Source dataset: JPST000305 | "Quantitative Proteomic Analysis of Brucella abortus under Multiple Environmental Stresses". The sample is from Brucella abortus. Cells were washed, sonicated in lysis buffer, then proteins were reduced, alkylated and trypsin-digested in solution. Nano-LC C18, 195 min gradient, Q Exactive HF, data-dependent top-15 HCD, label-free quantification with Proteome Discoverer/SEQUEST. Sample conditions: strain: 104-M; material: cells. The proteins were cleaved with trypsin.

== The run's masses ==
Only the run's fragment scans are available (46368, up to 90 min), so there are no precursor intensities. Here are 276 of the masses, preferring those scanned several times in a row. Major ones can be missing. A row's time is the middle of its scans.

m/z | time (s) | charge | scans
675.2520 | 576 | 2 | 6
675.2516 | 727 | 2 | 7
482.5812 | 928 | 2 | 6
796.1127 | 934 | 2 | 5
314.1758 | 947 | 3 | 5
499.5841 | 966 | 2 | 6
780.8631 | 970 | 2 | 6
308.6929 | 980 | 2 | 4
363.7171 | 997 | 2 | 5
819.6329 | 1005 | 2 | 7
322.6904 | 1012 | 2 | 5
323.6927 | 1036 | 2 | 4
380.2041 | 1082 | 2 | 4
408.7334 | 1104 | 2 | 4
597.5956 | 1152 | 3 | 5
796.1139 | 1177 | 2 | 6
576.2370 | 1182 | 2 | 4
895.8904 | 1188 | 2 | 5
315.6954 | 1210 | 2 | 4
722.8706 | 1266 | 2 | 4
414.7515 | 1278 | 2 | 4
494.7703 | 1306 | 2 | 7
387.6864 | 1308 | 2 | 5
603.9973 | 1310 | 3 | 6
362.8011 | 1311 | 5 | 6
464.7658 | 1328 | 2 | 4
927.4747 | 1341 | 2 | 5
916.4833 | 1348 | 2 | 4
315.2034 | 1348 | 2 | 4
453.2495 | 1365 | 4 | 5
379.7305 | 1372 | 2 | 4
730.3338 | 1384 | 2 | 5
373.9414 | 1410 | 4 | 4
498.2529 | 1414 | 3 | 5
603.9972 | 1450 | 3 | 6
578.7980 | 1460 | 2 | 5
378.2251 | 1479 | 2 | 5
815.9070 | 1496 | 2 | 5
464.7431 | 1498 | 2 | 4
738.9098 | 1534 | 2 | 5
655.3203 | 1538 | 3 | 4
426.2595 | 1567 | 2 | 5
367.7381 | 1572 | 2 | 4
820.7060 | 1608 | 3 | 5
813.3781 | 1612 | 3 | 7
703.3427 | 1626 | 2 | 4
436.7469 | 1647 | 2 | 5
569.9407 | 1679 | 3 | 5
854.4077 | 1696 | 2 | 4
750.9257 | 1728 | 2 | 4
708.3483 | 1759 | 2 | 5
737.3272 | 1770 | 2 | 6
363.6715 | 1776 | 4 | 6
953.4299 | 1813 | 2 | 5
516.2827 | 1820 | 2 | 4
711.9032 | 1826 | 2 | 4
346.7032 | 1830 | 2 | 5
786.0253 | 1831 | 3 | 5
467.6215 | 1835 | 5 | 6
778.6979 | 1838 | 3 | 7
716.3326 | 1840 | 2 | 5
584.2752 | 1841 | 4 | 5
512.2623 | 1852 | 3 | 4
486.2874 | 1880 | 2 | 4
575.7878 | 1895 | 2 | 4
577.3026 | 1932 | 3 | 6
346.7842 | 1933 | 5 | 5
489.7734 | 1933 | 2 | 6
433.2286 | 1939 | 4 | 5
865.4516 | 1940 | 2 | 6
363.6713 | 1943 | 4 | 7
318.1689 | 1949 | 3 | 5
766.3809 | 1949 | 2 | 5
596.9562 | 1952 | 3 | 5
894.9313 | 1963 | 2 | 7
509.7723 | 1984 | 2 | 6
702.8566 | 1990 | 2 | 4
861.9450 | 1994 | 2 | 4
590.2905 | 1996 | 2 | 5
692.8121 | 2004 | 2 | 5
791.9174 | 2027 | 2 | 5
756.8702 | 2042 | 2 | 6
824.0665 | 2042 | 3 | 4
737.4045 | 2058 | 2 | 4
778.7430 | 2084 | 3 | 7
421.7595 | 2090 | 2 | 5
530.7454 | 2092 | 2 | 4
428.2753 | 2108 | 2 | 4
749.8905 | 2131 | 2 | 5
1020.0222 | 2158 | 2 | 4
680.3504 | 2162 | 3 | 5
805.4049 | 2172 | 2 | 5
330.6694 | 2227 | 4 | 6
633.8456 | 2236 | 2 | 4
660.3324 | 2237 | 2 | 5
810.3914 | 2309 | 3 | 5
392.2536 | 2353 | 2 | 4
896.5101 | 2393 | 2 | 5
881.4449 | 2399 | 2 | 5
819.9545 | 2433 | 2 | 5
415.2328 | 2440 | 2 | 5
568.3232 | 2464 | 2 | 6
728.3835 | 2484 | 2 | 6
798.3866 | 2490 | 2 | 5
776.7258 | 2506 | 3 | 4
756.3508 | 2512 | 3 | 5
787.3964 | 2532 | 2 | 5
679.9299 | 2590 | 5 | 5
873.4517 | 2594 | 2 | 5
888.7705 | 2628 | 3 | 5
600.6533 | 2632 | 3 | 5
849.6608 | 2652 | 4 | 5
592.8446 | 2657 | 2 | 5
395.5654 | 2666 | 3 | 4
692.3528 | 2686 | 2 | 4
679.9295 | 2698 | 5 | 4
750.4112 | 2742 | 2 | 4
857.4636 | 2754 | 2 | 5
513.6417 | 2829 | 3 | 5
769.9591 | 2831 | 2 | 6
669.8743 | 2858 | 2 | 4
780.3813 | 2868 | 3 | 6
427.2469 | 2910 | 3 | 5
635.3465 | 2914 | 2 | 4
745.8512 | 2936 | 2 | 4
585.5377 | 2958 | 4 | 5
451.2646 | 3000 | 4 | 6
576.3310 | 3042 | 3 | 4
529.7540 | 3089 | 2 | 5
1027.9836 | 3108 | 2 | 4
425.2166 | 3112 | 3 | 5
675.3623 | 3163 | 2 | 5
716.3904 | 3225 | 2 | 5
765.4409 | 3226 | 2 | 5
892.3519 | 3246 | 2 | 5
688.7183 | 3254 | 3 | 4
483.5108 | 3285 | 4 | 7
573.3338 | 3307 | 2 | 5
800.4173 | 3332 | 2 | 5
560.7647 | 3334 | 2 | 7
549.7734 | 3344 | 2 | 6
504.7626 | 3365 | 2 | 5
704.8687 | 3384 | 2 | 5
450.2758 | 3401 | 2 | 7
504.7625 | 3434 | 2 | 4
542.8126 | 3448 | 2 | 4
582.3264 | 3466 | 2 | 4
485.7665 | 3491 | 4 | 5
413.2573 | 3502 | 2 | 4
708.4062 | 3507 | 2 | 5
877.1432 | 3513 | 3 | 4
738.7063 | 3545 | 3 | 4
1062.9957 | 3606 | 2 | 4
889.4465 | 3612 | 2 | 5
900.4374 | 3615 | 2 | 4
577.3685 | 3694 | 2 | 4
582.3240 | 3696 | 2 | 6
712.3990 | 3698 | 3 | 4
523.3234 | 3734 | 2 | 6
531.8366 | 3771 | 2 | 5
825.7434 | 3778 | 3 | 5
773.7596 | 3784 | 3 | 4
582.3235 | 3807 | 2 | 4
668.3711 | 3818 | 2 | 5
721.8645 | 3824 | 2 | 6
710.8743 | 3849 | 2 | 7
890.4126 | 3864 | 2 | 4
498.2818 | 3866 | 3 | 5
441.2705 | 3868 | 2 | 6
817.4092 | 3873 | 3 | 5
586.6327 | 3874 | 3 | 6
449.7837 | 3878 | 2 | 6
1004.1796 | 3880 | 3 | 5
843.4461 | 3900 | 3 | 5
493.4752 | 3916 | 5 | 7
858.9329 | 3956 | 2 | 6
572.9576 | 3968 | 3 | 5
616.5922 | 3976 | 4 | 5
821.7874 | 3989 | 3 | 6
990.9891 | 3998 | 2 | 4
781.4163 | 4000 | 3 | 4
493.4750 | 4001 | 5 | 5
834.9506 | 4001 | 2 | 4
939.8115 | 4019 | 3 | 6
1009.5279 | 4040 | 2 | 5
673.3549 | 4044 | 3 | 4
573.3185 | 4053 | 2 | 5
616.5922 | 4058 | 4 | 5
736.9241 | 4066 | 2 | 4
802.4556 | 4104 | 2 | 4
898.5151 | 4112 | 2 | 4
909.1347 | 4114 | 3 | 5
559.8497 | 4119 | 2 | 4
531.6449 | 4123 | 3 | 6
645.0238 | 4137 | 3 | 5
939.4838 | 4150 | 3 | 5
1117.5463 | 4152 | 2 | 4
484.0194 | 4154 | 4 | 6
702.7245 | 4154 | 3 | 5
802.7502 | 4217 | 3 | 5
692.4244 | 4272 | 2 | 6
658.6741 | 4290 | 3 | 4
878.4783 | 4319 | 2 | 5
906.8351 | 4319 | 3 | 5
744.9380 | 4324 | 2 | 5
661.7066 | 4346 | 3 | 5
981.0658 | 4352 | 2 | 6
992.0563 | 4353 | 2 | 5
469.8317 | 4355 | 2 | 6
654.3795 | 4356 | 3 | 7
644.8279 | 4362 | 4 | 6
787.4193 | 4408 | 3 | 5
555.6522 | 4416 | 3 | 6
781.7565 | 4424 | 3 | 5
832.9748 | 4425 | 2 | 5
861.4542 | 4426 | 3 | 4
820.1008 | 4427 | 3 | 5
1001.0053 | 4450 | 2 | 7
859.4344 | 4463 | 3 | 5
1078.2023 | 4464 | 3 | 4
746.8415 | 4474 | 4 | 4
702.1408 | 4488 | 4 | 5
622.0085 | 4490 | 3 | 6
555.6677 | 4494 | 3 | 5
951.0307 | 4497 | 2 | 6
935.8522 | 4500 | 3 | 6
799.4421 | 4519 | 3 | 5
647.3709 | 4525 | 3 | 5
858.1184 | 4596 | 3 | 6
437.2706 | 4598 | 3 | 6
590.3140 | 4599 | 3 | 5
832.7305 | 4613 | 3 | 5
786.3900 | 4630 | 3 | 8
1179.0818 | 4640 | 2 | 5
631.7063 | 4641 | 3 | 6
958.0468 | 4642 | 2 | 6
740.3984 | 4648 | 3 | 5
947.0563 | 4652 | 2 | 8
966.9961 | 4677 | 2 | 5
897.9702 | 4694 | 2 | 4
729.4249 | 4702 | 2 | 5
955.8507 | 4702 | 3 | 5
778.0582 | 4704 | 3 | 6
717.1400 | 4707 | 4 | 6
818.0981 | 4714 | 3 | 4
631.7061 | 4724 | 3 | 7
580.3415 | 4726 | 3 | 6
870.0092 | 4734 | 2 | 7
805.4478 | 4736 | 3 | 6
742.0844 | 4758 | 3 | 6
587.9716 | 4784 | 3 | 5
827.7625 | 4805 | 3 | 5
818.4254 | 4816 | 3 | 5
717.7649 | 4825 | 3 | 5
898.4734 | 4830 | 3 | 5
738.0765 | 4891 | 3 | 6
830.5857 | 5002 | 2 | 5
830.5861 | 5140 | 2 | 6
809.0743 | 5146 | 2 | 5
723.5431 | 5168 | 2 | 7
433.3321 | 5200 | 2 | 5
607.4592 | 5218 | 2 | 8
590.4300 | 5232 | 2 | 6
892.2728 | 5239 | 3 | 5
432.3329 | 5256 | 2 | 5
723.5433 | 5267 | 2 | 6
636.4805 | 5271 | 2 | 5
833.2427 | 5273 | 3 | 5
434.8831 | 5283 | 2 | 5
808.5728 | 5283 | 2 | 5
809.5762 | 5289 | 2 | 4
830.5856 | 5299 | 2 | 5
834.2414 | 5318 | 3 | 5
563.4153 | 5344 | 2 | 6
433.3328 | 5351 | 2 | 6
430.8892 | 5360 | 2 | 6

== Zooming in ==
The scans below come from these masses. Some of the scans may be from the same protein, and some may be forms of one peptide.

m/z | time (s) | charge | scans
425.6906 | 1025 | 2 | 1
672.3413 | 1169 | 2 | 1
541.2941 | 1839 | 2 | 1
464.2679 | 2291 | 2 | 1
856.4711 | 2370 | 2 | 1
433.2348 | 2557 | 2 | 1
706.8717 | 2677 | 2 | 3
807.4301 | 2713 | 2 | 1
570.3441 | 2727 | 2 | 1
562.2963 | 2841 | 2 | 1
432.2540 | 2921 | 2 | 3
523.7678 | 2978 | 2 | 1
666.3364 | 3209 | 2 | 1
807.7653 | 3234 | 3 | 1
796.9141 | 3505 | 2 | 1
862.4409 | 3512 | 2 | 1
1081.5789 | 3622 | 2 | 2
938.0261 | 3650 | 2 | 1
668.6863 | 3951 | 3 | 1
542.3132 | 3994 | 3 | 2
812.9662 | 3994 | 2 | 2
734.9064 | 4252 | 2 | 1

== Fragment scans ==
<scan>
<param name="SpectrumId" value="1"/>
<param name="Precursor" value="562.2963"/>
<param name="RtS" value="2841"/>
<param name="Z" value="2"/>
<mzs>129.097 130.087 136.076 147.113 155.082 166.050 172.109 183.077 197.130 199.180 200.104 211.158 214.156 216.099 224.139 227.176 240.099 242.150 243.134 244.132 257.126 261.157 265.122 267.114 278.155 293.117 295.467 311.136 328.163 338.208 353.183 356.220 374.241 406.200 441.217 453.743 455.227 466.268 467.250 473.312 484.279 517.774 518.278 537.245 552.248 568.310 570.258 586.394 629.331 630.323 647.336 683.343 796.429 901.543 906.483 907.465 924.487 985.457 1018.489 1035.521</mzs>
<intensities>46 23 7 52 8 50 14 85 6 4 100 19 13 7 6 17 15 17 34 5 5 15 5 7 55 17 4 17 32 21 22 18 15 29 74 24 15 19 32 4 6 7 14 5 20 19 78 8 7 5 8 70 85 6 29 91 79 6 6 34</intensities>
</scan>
Sequence: AQQLLEYMK (0.99)
Protein: Lipoprotein-releasing system ATP-binding protein LolD (lolD, Q57DS9)
Assignments: 130.09 = y1-NH3, 136.08 = immonium Y, 147.11 = y1, 172.11 = a2, 183.08 = b2-NH3, 199.18 = LL-CO internal, 200.10 = b2, 214.16 = QL-CO internal, 227.18 = LL internal, 242.15 = QL internal, 243.13 = LE internal, 257.13 = QQ internal, 278.16 = y2, 293.12 = EY internal, 311.14 = b3-NH3, 328.16 = b3, 338.21 = LLE-H2O internal, 356.22 = LLE internal, 406.20 = LEY internal, 441.22 = y3, 453.74 = y7-H2O++, 484.28 = QLLE internal, 517.77 = y8-H2O++, 552.25 = y4-H2O, 570.26 = y4, 683.34 = y5, 796.43 = y6, 906.48 = y7-H2O, 907.47 = y7-NH3, 924.49 = y7, 1035.52 = y8-NH3

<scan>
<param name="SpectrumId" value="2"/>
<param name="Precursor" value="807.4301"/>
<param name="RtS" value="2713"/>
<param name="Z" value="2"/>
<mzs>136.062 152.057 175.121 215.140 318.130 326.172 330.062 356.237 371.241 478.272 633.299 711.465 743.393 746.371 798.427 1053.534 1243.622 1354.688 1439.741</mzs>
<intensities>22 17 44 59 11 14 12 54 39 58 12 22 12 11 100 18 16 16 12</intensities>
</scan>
Sequence: EITSLDEDALRPVR (0.90)
Protein: Methionine import ATP-binding protein MetN (metN, Q579H8)
Assignments: 175.12 = y1, 215.14 = a2, 326.17 = b3-H2O, 371.24 = y3, 478.27 = y8++, 711.47 = y6, 798.43 = precursor-H2O++, 1053.53 = y9-NH3, 1243.62 = b11, 1354.69 = y12-NH3, 1439.74 = b13

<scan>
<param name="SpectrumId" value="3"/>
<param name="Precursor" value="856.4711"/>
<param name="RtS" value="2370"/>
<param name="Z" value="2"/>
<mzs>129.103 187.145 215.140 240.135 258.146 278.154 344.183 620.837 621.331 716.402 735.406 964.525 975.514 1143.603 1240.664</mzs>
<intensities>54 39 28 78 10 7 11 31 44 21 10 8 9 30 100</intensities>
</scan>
Sequence: TIEKPPATSAPIVEMK (0.90)
Protein: Methionine import ATP-binding protein MetN (metN, Q579H8)
Assignments: 129.10 = y1-H2O, 187.15 = a2, 215.14 = b2, 240.14 = EK-H2O internal, 258.15 = EK internal, 278.15 = y2, 344.18 = b3, 620.84 = y12++, 716.40 = y6, 975.51 = y9, 1143.60 = y11, 1240.66 = y12

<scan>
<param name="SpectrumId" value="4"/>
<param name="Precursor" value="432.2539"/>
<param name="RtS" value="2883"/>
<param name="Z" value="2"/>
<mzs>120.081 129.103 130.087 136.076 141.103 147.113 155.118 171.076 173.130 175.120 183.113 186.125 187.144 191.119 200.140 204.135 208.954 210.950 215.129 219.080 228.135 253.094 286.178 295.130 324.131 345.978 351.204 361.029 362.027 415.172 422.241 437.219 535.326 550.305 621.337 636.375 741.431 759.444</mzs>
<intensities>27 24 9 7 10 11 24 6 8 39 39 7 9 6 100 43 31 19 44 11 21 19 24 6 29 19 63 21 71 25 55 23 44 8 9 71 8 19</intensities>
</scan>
Sequence: NLTLAFGK (0.99)
Protein: N-acetylmuramoyl-L-alanine amidase (BruAb1_0925, Q57DJ5)
Assignments: 120.08 = immonium F, 129.10 = y1-H2O, 130.09 = y1-NH3, 147.11 = y1, 186.13 = y2-H2O, 200.14 = a2, 204.14 = y2, 228.14 = b2, 286.18 = TLA internal, 351.20 = y3, 422.24 = y4, 535.33 = y5, 636.38 = y6

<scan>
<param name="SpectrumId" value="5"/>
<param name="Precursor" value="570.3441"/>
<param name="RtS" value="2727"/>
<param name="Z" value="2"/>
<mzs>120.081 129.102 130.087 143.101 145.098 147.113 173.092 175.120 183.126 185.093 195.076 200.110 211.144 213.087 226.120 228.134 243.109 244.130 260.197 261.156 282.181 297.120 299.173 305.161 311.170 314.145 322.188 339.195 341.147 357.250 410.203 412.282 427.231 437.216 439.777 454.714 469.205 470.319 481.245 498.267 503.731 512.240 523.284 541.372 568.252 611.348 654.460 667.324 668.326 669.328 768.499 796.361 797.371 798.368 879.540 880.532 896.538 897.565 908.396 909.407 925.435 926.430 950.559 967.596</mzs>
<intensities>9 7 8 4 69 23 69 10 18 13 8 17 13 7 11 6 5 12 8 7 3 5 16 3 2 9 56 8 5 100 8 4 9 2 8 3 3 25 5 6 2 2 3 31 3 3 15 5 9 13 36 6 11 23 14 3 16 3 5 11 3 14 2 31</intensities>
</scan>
Sequence: TAAQNIALPLK (0.99)
Protein: Methionine import ATP-binding protein MetN (metN, Q579H8)
Assignments: 129.10 = y1-H2O, 130.09 = y1-NH3, 145.10 = a2, 147.11 = y1, 173.09 = b2, 211.14 = LP internal, 226.12 = b3-H2O, 228.13 = NI internal, 243.11 = QN internal, 244.13 = b3, 260.20 = y2, 282.18 = ALP internal, 299.17 = NIA internal, 314.15 = AQN internal, 357.25 = y3, 427.23 = AQNI internal, 469.21 = b5-NH3, 541.37 = y5, 654.46 = y6, 768.50 = y7, 879.54 = y8-NH3, 967.60 = y9
Probably mixed in: DPQEVMDFR/2 at m/z 568.76, with 175.12 = y1, 213.09 = b2, 322.19 = y2, 341.15 = b3, 437.22 = y3, 568.25 = y4, 667.32 = y5

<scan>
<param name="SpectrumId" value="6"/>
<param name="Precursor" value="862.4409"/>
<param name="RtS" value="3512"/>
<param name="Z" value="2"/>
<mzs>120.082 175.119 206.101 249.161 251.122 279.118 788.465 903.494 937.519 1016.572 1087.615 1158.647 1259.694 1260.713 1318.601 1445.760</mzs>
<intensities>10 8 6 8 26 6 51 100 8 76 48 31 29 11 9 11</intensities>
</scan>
Sequence: MFGETAAIN[+0.9840]GVSLSVAR (0.99)
Protein: Methionine import ATP-binding protein MetN (metN, Q579H8)
Assignments: 120.08 = immonium F, 175.12 = y1, 251.12 = a2, 279.12 = b2, 788.47 = y8, 903.49 = y9, 1016.57 = y10, 1087.62 = y11, 1158.65 = y12, 1259.69 = y13, 1445.76 = y15

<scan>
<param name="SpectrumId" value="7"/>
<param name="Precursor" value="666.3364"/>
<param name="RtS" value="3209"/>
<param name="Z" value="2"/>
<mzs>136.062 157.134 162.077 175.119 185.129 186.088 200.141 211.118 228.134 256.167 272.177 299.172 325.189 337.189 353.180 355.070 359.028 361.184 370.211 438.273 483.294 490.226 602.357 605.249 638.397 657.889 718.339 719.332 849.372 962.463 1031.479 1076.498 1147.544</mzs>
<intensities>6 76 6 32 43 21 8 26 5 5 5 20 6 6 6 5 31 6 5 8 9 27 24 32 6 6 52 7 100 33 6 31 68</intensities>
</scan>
Sequence: AIANLMLDEADR (0.99)
Protein: Antitoxin SocA-like Panacea domain-containing protein (BruAb2_0400, Q578V5)
Assignments: 157.13 = a2, 175.12 = y1, 185.13 = b2, 186.09 = AN internal, 200.14 = NL-CO internal, 228.13 = NL internal, 256.17 = b3, 299.17 = IAN internal, 353.18 = b4-NH3, 361.18 = y3, 370.21 = b4, 483.29 = b5, 490.23 = y4, 605.25 = y5, 718.34 = y6, 849.37 = y7, 962.46 = y8, 1076.50 = y9, 1147.54 = y10

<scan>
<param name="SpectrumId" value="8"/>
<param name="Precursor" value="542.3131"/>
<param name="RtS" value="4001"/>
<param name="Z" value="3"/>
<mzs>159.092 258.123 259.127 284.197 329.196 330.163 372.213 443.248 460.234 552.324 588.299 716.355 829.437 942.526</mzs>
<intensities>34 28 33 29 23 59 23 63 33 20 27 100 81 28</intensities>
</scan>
Sequence: LGSLAAGLIIQQMGPR (0.90)
Protein: Carbohydrate kinase, PfkB family (BruAb1_0165, Q57FK7)
Assignments: 284.20 = GLI internal, 329.20 = y3, 460.23 = y4, 552.32 = b7-H2O, 588.30 = y5, 716.36 = y6, 829.44 = y7, 942.53 = y8

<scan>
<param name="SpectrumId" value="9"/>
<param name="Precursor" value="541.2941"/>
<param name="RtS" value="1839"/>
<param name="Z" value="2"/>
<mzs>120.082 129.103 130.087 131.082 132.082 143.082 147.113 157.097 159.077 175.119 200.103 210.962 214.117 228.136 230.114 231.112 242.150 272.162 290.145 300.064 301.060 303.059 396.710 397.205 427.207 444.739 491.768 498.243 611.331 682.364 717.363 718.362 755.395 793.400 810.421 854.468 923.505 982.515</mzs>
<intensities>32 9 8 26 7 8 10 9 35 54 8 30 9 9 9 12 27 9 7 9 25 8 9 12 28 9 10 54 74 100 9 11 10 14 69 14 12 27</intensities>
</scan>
Sequence: SALQALAHDR (0.99)
Protein: Transcriptional regulator, GntR family (BruAb2_0763, Q577M0)
Assignments: 131.08 = a2, 159.08 = b2, 175.12 = y1, 200.10 = QA internal, 242.15 = LQ internal, 272.16 = b3, 290.15 = y2, 396.71 = y7-H2O++, 397.21 = y7-NH3++, 427.21 = y3, 498.24 = y4, 611.33 = y5, 682.36 = y6, 793.40 = y7-NH3, 810.42 = y7, 923.51 = y8

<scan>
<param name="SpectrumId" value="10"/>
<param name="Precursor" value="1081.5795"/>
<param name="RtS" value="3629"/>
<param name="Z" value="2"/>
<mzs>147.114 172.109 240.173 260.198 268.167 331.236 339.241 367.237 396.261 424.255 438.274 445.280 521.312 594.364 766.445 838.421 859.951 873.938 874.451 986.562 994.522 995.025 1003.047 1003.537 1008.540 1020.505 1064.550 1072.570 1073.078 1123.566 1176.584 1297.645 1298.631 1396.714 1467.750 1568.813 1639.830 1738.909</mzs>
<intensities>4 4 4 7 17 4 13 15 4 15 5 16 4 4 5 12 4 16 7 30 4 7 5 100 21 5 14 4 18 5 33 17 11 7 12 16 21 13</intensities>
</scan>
Sequence: none found

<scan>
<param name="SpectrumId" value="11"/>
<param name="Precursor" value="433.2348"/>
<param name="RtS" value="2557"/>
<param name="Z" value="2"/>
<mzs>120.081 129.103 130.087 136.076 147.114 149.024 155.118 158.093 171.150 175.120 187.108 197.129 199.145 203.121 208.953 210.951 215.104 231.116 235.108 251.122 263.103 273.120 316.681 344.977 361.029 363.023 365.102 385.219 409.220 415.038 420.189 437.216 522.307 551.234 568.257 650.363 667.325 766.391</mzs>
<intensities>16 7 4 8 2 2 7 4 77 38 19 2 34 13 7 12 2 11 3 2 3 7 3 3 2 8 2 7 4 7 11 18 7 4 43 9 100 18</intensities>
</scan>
Sequence: VVVMFDR (0.99)
Protein: N-acetylmuramoyl-L-alanine amidase (BruAb1_0925, Q57DJ5)
Assignments: 120.08 = immonium F, 158.09 = y1-NH3, 171.15 = a2, 175.12 = y1, 199.15 = b2, 203.12 = VM-CO internal, 231.12 = VM internal, 235.11 = FD-CO internal, 263.10 = FD internal, 273.12 = y2-NH3, 420.19 = y3-NH3, 437.22 = y3, 551.23 = y4-NH3, 568.26 = y4, 667.33 = y5, 766.39 = y6

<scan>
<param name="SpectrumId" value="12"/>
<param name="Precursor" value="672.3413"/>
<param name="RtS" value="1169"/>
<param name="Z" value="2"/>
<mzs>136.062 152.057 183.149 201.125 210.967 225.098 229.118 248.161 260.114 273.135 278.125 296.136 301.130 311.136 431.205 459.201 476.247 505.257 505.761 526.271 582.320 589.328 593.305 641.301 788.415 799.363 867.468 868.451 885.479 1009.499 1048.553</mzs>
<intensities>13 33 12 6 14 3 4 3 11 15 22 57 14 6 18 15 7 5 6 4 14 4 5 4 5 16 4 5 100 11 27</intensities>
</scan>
Sequence: ASHYPAQLSGGQK (0.99)
Protein: Methionine import ATP-binding protein MetN (metN, Q579H8)
Assignments: 201.13 = LS internal, 225.10 = SH internal, 273.14 = HY-CO internal, 278.13 = b3-H2O, 296.14 = b3, 301.13 = HY internal, 431.21 = a4, 459.20 = b4, 476.25 = y5, 589.33 = y6, 593.31 = y11++, 788.42 = y8, 867.47 = y9-H2O, 868.45 = y9-NH3, 885.48 = y9, 1048.55 = y10

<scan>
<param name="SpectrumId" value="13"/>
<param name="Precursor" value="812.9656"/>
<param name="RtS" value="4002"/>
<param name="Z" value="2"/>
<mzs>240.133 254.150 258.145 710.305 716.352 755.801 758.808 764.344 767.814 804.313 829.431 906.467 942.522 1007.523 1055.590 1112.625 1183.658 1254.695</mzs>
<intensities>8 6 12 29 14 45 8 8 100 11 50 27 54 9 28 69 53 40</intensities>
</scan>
The same neutral mass as scan 8, at another charge and at about the same time. Shared peaks include that scan's y6, y7 and y8.
Sequence: LGSLAAGLIIQQMGPR (0.99)
Protein: Carbohydrate kinase, PfkB family (BruAb1_0165, Q57FK7)
Assignments: 240.13 = b3-H2O, 258.15 = b3, 716.35 = y6, 829.43 = y7, 942.52 = y8, 1055.59 = y9, 1112.63 = y10, 1183.66 = y11, 1254.70 = y12

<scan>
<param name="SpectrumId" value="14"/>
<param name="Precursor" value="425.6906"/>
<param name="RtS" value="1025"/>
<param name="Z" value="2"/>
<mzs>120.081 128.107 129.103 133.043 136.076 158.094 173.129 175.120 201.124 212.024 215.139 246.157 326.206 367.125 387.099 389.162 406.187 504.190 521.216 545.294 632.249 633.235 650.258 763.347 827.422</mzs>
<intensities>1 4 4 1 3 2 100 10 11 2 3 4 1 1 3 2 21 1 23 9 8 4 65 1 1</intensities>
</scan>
Sequence: SLEDC[+57.0215]AR (0.99)
Protein: Carbohydrate kinase, PfkB family (BruAb1_0165, Q57FK7)
Assignments: 133.04 = immonium C(cam), 158.09 = y1-NH3, 173.13 = a2, 175.12 = y1, 201.12 = b2, 246.16 = y2, 389.16 = y3-NH3, 406.19 = y3, 504.19 = y4-NH3, 521.22 = y4, 632.25 = y5-H2O, 633.24 = y5-NH3, 650.26 = y5, 763.35 = y6

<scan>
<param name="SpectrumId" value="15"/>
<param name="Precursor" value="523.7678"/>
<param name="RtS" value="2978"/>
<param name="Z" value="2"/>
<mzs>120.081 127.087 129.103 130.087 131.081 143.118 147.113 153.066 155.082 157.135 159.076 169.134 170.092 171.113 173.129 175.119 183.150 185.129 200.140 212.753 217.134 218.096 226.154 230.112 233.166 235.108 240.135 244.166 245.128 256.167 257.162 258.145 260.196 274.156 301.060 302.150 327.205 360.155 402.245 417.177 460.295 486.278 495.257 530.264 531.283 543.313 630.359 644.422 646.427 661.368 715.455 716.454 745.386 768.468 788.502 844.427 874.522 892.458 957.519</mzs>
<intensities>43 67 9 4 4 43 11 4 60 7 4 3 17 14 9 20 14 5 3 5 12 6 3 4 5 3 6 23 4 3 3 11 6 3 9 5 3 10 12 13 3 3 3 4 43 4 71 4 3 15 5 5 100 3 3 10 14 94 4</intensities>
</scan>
Sequence: GPFDVENLR (0.99)
Protein: N-acetylmuramoyl-L-alanine amidase (BruAb1_0925, Q57DJ5)
Assignments: 120.08 = immonium F, 127.09 = a2, 155.08 = b2, 175.12 = y1, 217.13 = PF-CO internal, 245.13 = PF internal, 274.16 = a3, 302.15 = b3, 360.16 = PFD internal, 402.25 = y3, 417.18 = b4, 495.26 = y8++, 630.36 = y5, 745.39 = y6, 892.46 = y7

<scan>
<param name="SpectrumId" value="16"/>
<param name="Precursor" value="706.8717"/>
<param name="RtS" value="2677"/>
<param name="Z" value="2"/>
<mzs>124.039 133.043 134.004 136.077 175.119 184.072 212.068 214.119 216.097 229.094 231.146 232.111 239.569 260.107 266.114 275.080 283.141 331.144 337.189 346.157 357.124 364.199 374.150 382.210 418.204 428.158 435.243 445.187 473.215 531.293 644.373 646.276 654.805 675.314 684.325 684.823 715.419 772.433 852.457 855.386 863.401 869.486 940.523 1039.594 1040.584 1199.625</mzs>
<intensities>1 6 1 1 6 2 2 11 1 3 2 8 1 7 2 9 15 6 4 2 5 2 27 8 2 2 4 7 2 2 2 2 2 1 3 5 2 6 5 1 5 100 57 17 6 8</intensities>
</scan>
Sequence: VNC[+57.0215]VAPGAILNER (0.99)
Protein: Glucose 1-dehydrogenase, hypothetical (BruAb1_2014, Q57AL8)
Assignments: 133.04 = immonium C(cam), 175.12 = y1, 214.12 = b2, 232.11 = C[+57.0215]V-CO internal, 260.11 = C[+57.0215]V internal, 275.08 = NC[+57.0215] internal, 331.14 = C[+57.0215]VA internal, 346.16 = a3, 357.12 = b3-NH3, 374.15 = b3, 418.20 = y3, 435.24 = y8++, 445.19 = NC[+57.0215]VA internal, 473.22 = b4, 531.29 = y4, 644.37 = y5, 715.42 = y6, 772.43 = y7, 852.46 = y8-NH3, 869.49 = y8, 940.52 = y9, 1039.59 = y10, 1199.63 = y11

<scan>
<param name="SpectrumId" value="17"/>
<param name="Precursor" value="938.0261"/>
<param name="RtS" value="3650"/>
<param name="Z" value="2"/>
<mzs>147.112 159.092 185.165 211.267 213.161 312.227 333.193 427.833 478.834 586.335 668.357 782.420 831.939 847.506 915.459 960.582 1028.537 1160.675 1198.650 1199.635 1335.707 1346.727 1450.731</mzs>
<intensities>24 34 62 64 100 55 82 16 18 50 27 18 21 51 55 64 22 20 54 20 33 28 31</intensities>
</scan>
Sequence: VIVLDHGLIAEEGPVWK (0.99)
Protein: Methionine import ATP-binding protein MetN (metN, Q579H8)
Assignments: 147.11 = y1, 159.09 = immonium W, 185.17 = a2, 213.16 = b2, 312.23 = b3, 333.19 = y2, 586.34 = y5, 668.36 = y12++, 782.42 = y14++, 831.94 = y15++, 847.51 = b8, 915.46 = y8, 960.58 = b9, 1028.54 = y9, 1160.68 = b11, 1198.65 = y11, 1335.71 = y12, 1346.73 = b13, 1450.73 = y13

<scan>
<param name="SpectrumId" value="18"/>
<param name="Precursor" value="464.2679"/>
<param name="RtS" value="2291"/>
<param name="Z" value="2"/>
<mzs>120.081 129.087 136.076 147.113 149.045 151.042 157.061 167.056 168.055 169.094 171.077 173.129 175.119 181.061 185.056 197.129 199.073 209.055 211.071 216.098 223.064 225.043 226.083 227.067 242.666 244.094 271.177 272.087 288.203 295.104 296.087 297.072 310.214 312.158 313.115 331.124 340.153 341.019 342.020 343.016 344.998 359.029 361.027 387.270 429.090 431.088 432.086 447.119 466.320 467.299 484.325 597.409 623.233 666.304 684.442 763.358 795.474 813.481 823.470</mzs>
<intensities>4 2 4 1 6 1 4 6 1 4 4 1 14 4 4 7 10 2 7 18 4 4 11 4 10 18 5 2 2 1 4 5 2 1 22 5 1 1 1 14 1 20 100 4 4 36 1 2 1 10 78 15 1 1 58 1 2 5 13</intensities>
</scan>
Sequence: NESIPVIR (0.99)
Protein: STAS/SEC14 domain-containing protein (BruAb1_1382, Q57CC1)
Assignments: 175.12 = y1, 197.13 = PV internal, 216.10 = a2, 226.08 = b2-H2O, 227.07 = b2-NH3, 242.67 = y4++, 244.09 = b2, 271.18 = y2-NH3, 288.20 = y2, 310.21 = IPV internal, 313.12 = b3-H2O, 331.12 = b3, 387.27 = y3, 467.30 = y4-NH3, 484.33 = y4, 597.41 = y5, 684.44 = y6, 795.47 = y7-H2O, 813.48 = y7

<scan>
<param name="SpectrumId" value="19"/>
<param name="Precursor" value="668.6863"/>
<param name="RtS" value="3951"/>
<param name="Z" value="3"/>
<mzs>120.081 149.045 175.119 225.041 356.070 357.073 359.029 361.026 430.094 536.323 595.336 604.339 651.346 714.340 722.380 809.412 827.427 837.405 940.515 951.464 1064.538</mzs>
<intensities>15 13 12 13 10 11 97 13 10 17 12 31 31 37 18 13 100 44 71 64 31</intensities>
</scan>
Sequence: EADRELIILNDADFTLR (0.99)
Protein: Lipoprotein-releasing system ATP-binding protein LolD (lolD, Q57DS9)
Assignments: 120.08 = immonium F, 175.12 = y1, 536.32 = y4, 651.35 = y5, 714.34 = b6, 722.38 = y6, 809.41 = b7-H2O, 827.43 = b7, 837.41 = y7, 940.52 = b8, 951.46 = y8, 1064.54 = y9

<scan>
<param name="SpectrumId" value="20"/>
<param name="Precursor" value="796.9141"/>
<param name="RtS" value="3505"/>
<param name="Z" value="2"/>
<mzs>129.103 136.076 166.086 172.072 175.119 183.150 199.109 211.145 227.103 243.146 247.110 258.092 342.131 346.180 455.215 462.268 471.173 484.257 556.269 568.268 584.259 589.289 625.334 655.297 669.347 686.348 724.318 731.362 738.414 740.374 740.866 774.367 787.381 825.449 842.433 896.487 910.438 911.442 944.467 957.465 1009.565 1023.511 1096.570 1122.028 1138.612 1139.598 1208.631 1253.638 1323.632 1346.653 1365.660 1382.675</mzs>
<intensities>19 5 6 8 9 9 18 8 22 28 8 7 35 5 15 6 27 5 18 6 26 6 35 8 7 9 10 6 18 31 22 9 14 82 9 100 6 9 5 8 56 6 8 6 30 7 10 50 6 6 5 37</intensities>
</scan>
Sequence: LPEDELASIYTVSR (0.99)
Protein: Transcriptional regulator, GntR family (BruAb2_0763, Q577M0)
Assignments: 136.08 = immonium Y, 175.12 = y1, 183.15 = a2, 199.11 = PE-CO internal, 211.15 = b2, 227.10 = PE internal, 342.13 = PED internal, 455.22 = b4, 462.27 = y4, 471.17 = PEDE internal, 584.26 = b5, 625.33 = y5, 655.30 = PEDELA internal, 731.36 = y13-H2O++, 738.41 = y6, 740.37 = y13++, 825.45 = y7, 896.49 = y8, 1009.57 = y9, 1138.61 = y10, 1253.64 = y11, 1365.66 = y12-NH3, 1382.68 = y12

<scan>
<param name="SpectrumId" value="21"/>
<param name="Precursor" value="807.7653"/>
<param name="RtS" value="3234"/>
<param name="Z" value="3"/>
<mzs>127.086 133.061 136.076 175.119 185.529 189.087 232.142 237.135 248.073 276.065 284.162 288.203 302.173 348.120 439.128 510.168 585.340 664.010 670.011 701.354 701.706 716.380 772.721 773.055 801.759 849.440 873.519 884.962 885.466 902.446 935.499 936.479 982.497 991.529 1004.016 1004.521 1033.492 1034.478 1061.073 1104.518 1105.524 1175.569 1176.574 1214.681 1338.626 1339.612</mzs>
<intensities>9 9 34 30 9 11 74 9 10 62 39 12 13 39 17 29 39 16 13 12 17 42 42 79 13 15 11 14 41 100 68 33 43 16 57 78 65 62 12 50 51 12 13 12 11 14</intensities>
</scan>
Sequence: STLLHTAGLLERPDSGDVVLDGR (0.90)
Protein: Lipoprotein-releasing system ATP-binding protein LolD (lolD, Q57DS9)
Assignments: 175.12 = y1, 189.09 = b2, 232.14 = y2, 284.16 = b3-H2O, 302.17 = b3, 801.76 = precursor-H2O+++, 849.44 = y16++, 884.96 = y17++, 935.50 = y18++, 1004.02 = y19++, 1004.52 = y19++ 13C
Probably mixed in: DC[+57.0215]YAAMGEMPAELR/2 at m/z 807.34, with 276.07 = b2, 288.20 = y2, 439.13 = b3, 510.17 = b4, 716.38 = y6, 902.45 = y8, 1104.52 = y10, 1338.63 = y12

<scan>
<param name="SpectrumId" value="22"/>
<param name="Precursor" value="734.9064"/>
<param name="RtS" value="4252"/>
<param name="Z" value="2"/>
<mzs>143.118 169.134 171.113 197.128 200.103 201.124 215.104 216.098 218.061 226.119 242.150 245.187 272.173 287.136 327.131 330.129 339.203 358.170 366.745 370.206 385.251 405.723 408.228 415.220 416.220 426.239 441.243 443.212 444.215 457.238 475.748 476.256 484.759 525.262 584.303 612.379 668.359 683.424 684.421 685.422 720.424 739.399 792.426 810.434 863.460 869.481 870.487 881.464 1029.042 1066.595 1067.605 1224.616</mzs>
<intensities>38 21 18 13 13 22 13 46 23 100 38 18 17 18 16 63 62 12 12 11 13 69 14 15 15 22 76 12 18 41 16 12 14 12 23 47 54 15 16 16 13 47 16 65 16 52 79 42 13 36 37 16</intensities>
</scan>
Sequence: PQISLEAAASQAGLI (0.99)
Protein: Carbohydrate kinase, PfkB family (BruAb1_0165, Q57FK7)
Assignments: 226.12 = b2, 242.15 = AGL internal, 245.19 = y2, 287.14 = ASQ internal, 339.20 = b3, 358.17 = AASQ internal, 370.21 = QAGL internal, 408.23 = b4-H2O, 426.24 = b4, 668.36 = b6, 739.40 = b7, 792.43 = b8-H2O, 810.43 = b8, 863.46 = b9-H2O, 881.46 = b9, 1224.62 = b13

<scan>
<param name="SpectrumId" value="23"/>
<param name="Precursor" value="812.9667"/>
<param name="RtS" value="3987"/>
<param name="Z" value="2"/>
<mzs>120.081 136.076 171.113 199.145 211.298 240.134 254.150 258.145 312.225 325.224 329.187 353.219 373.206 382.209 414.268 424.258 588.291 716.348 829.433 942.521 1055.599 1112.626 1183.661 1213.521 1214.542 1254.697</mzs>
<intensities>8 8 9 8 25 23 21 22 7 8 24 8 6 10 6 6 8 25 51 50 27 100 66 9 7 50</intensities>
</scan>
Same neutral mass as scan 8, in a different charge state and at about the same time. Shared peaks include scan 8's y5, y6, y7 and y8.
Sequence: LGSLAAGLIIQQMGPR (0.99)
Protein: Carbohydrate kinase, PfkB family (BruAb1_0165, Q57FK7)
Assignments: 171.11 = b2, 240.13 = b3-H2O, 258.15 = b3, 353.22 = b4-H2O, 424.26 = b5-H2O, 588.29 = y5, 716.35 = y6, 829.43 = y7, 942.52 = y8, 1055.60 = y9, 1112.63 = y10, 1183.66 = y11, 1254.70 = y12

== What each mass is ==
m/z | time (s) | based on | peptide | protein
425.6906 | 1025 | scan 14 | SLEDC[+57.0215]AR | Carbohydrate kinase, PfkB family (Q57FK7)
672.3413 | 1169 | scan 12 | ASHYPAQLSGGQK | metN
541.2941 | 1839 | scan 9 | SALQALAHDR | Transcriptional regulator, GntR family (Q577M0)
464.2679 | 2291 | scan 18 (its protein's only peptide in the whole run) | NESIPVIR | STAS/SEC14 domain-containing protein (Q57CC1) (rests on one peptide)
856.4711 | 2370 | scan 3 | TIEKPPATSAPIVEMK | metN
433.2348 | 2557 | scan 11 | VVVMFDR | N-acetylmuramoyl-L-alanine amidase (Q57DJ5)
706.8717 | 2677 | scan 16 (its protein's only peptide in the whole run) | VNC[+57.0215]VAPGAILNER | Glucose 1-dehydrogenase, hypothetical (Q57AL8) (rests on one peptide)
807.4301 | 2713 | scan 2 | EITSLDEDALRPVR | metN
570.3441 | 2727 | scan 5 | TAAQNIALPLK | metN
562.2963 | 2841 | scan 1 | AQQLLEYMK | lolD
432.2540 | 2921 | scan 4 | NLTLAFGK | N-acetylmuramoyl-L-alanine amidase (Q57DJ5)
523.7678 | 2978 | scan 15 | GPFDVENLR | N-acetylmuramoyl-L-alanine amidase (Q57DJ5)
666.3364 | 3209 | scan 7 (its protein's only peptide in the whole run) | AIANLMLDEADR | Antitoxin SocA-like Panacea domain-containing protein (Q578V5) (rests on one peptide)
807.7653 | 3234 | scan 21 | STLLHTAGLLERPDSGDVVLDGR | lolD
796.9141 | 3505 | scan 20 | LPEDELASIYTVSR | Transcriptional regulator, GntR family (Q577M0)
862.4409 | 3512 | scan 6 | MFGETAAIN[+0.9840]GVSLSVAR | metN
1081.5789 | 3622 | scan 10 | unassigned | -
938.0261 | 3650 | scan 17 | VIVLDHGLIAEEGPVWK | metN
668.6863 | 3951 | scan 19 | EADRELIILNDADFTLR | lolD
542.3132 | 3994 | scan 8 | LGSLAAGLIIQQMGPR | Carbohydrate kinase, PfkB family (Q57FK7)
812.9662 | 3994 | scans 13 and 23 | LGSLAAGLIIQQMGPR | Carbohydrate kinase, PfkB family (Q57FK7)
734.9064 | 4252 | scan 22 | PQISLEAAASQAGLI | Carbohydrate kinase, PfkB family (Q57FK7)

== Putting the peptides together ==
- Scans 1, 19 and 21: 3 peptides of Lipoprotein-releasing system ATP-binding protein LolD (lolD, Q57DS9). These scans cover residues 18-34, 50-72 and 127-135 of its 227 residues.
- Scans 2, 3, 5, 6, 12 and 17: 6 peptides of Methionine import ATP-binding protein MetN (metN, Q579H8). These scans cover residues 19-34, 39-55, 93-106, 123-133, 159-171 and 236-252 of its 369 residues.
- Scans 4, 11 and 15: 3 peptides of N-acetylmuramoyl-L-alanine amidase (BruAb1_0925, Q57DJ5). These scans cover residues 62-68, 126-134 and 218-225 of its 422 residues.
- Scans 8, 13, 14, 22 and 23: 3 peptides of Carbohydrate kinase, PfkB family (BruAb1_0165, Q57FK7). These scans cover residues 293-330 of its 330 residues.
- Scans 9 and 20: 2 peptides of Transcriptional regulator, GntR family (BruAb2_0763, Q577M0). These scans cover residues 41-54 and 59-68 of its 235 residues.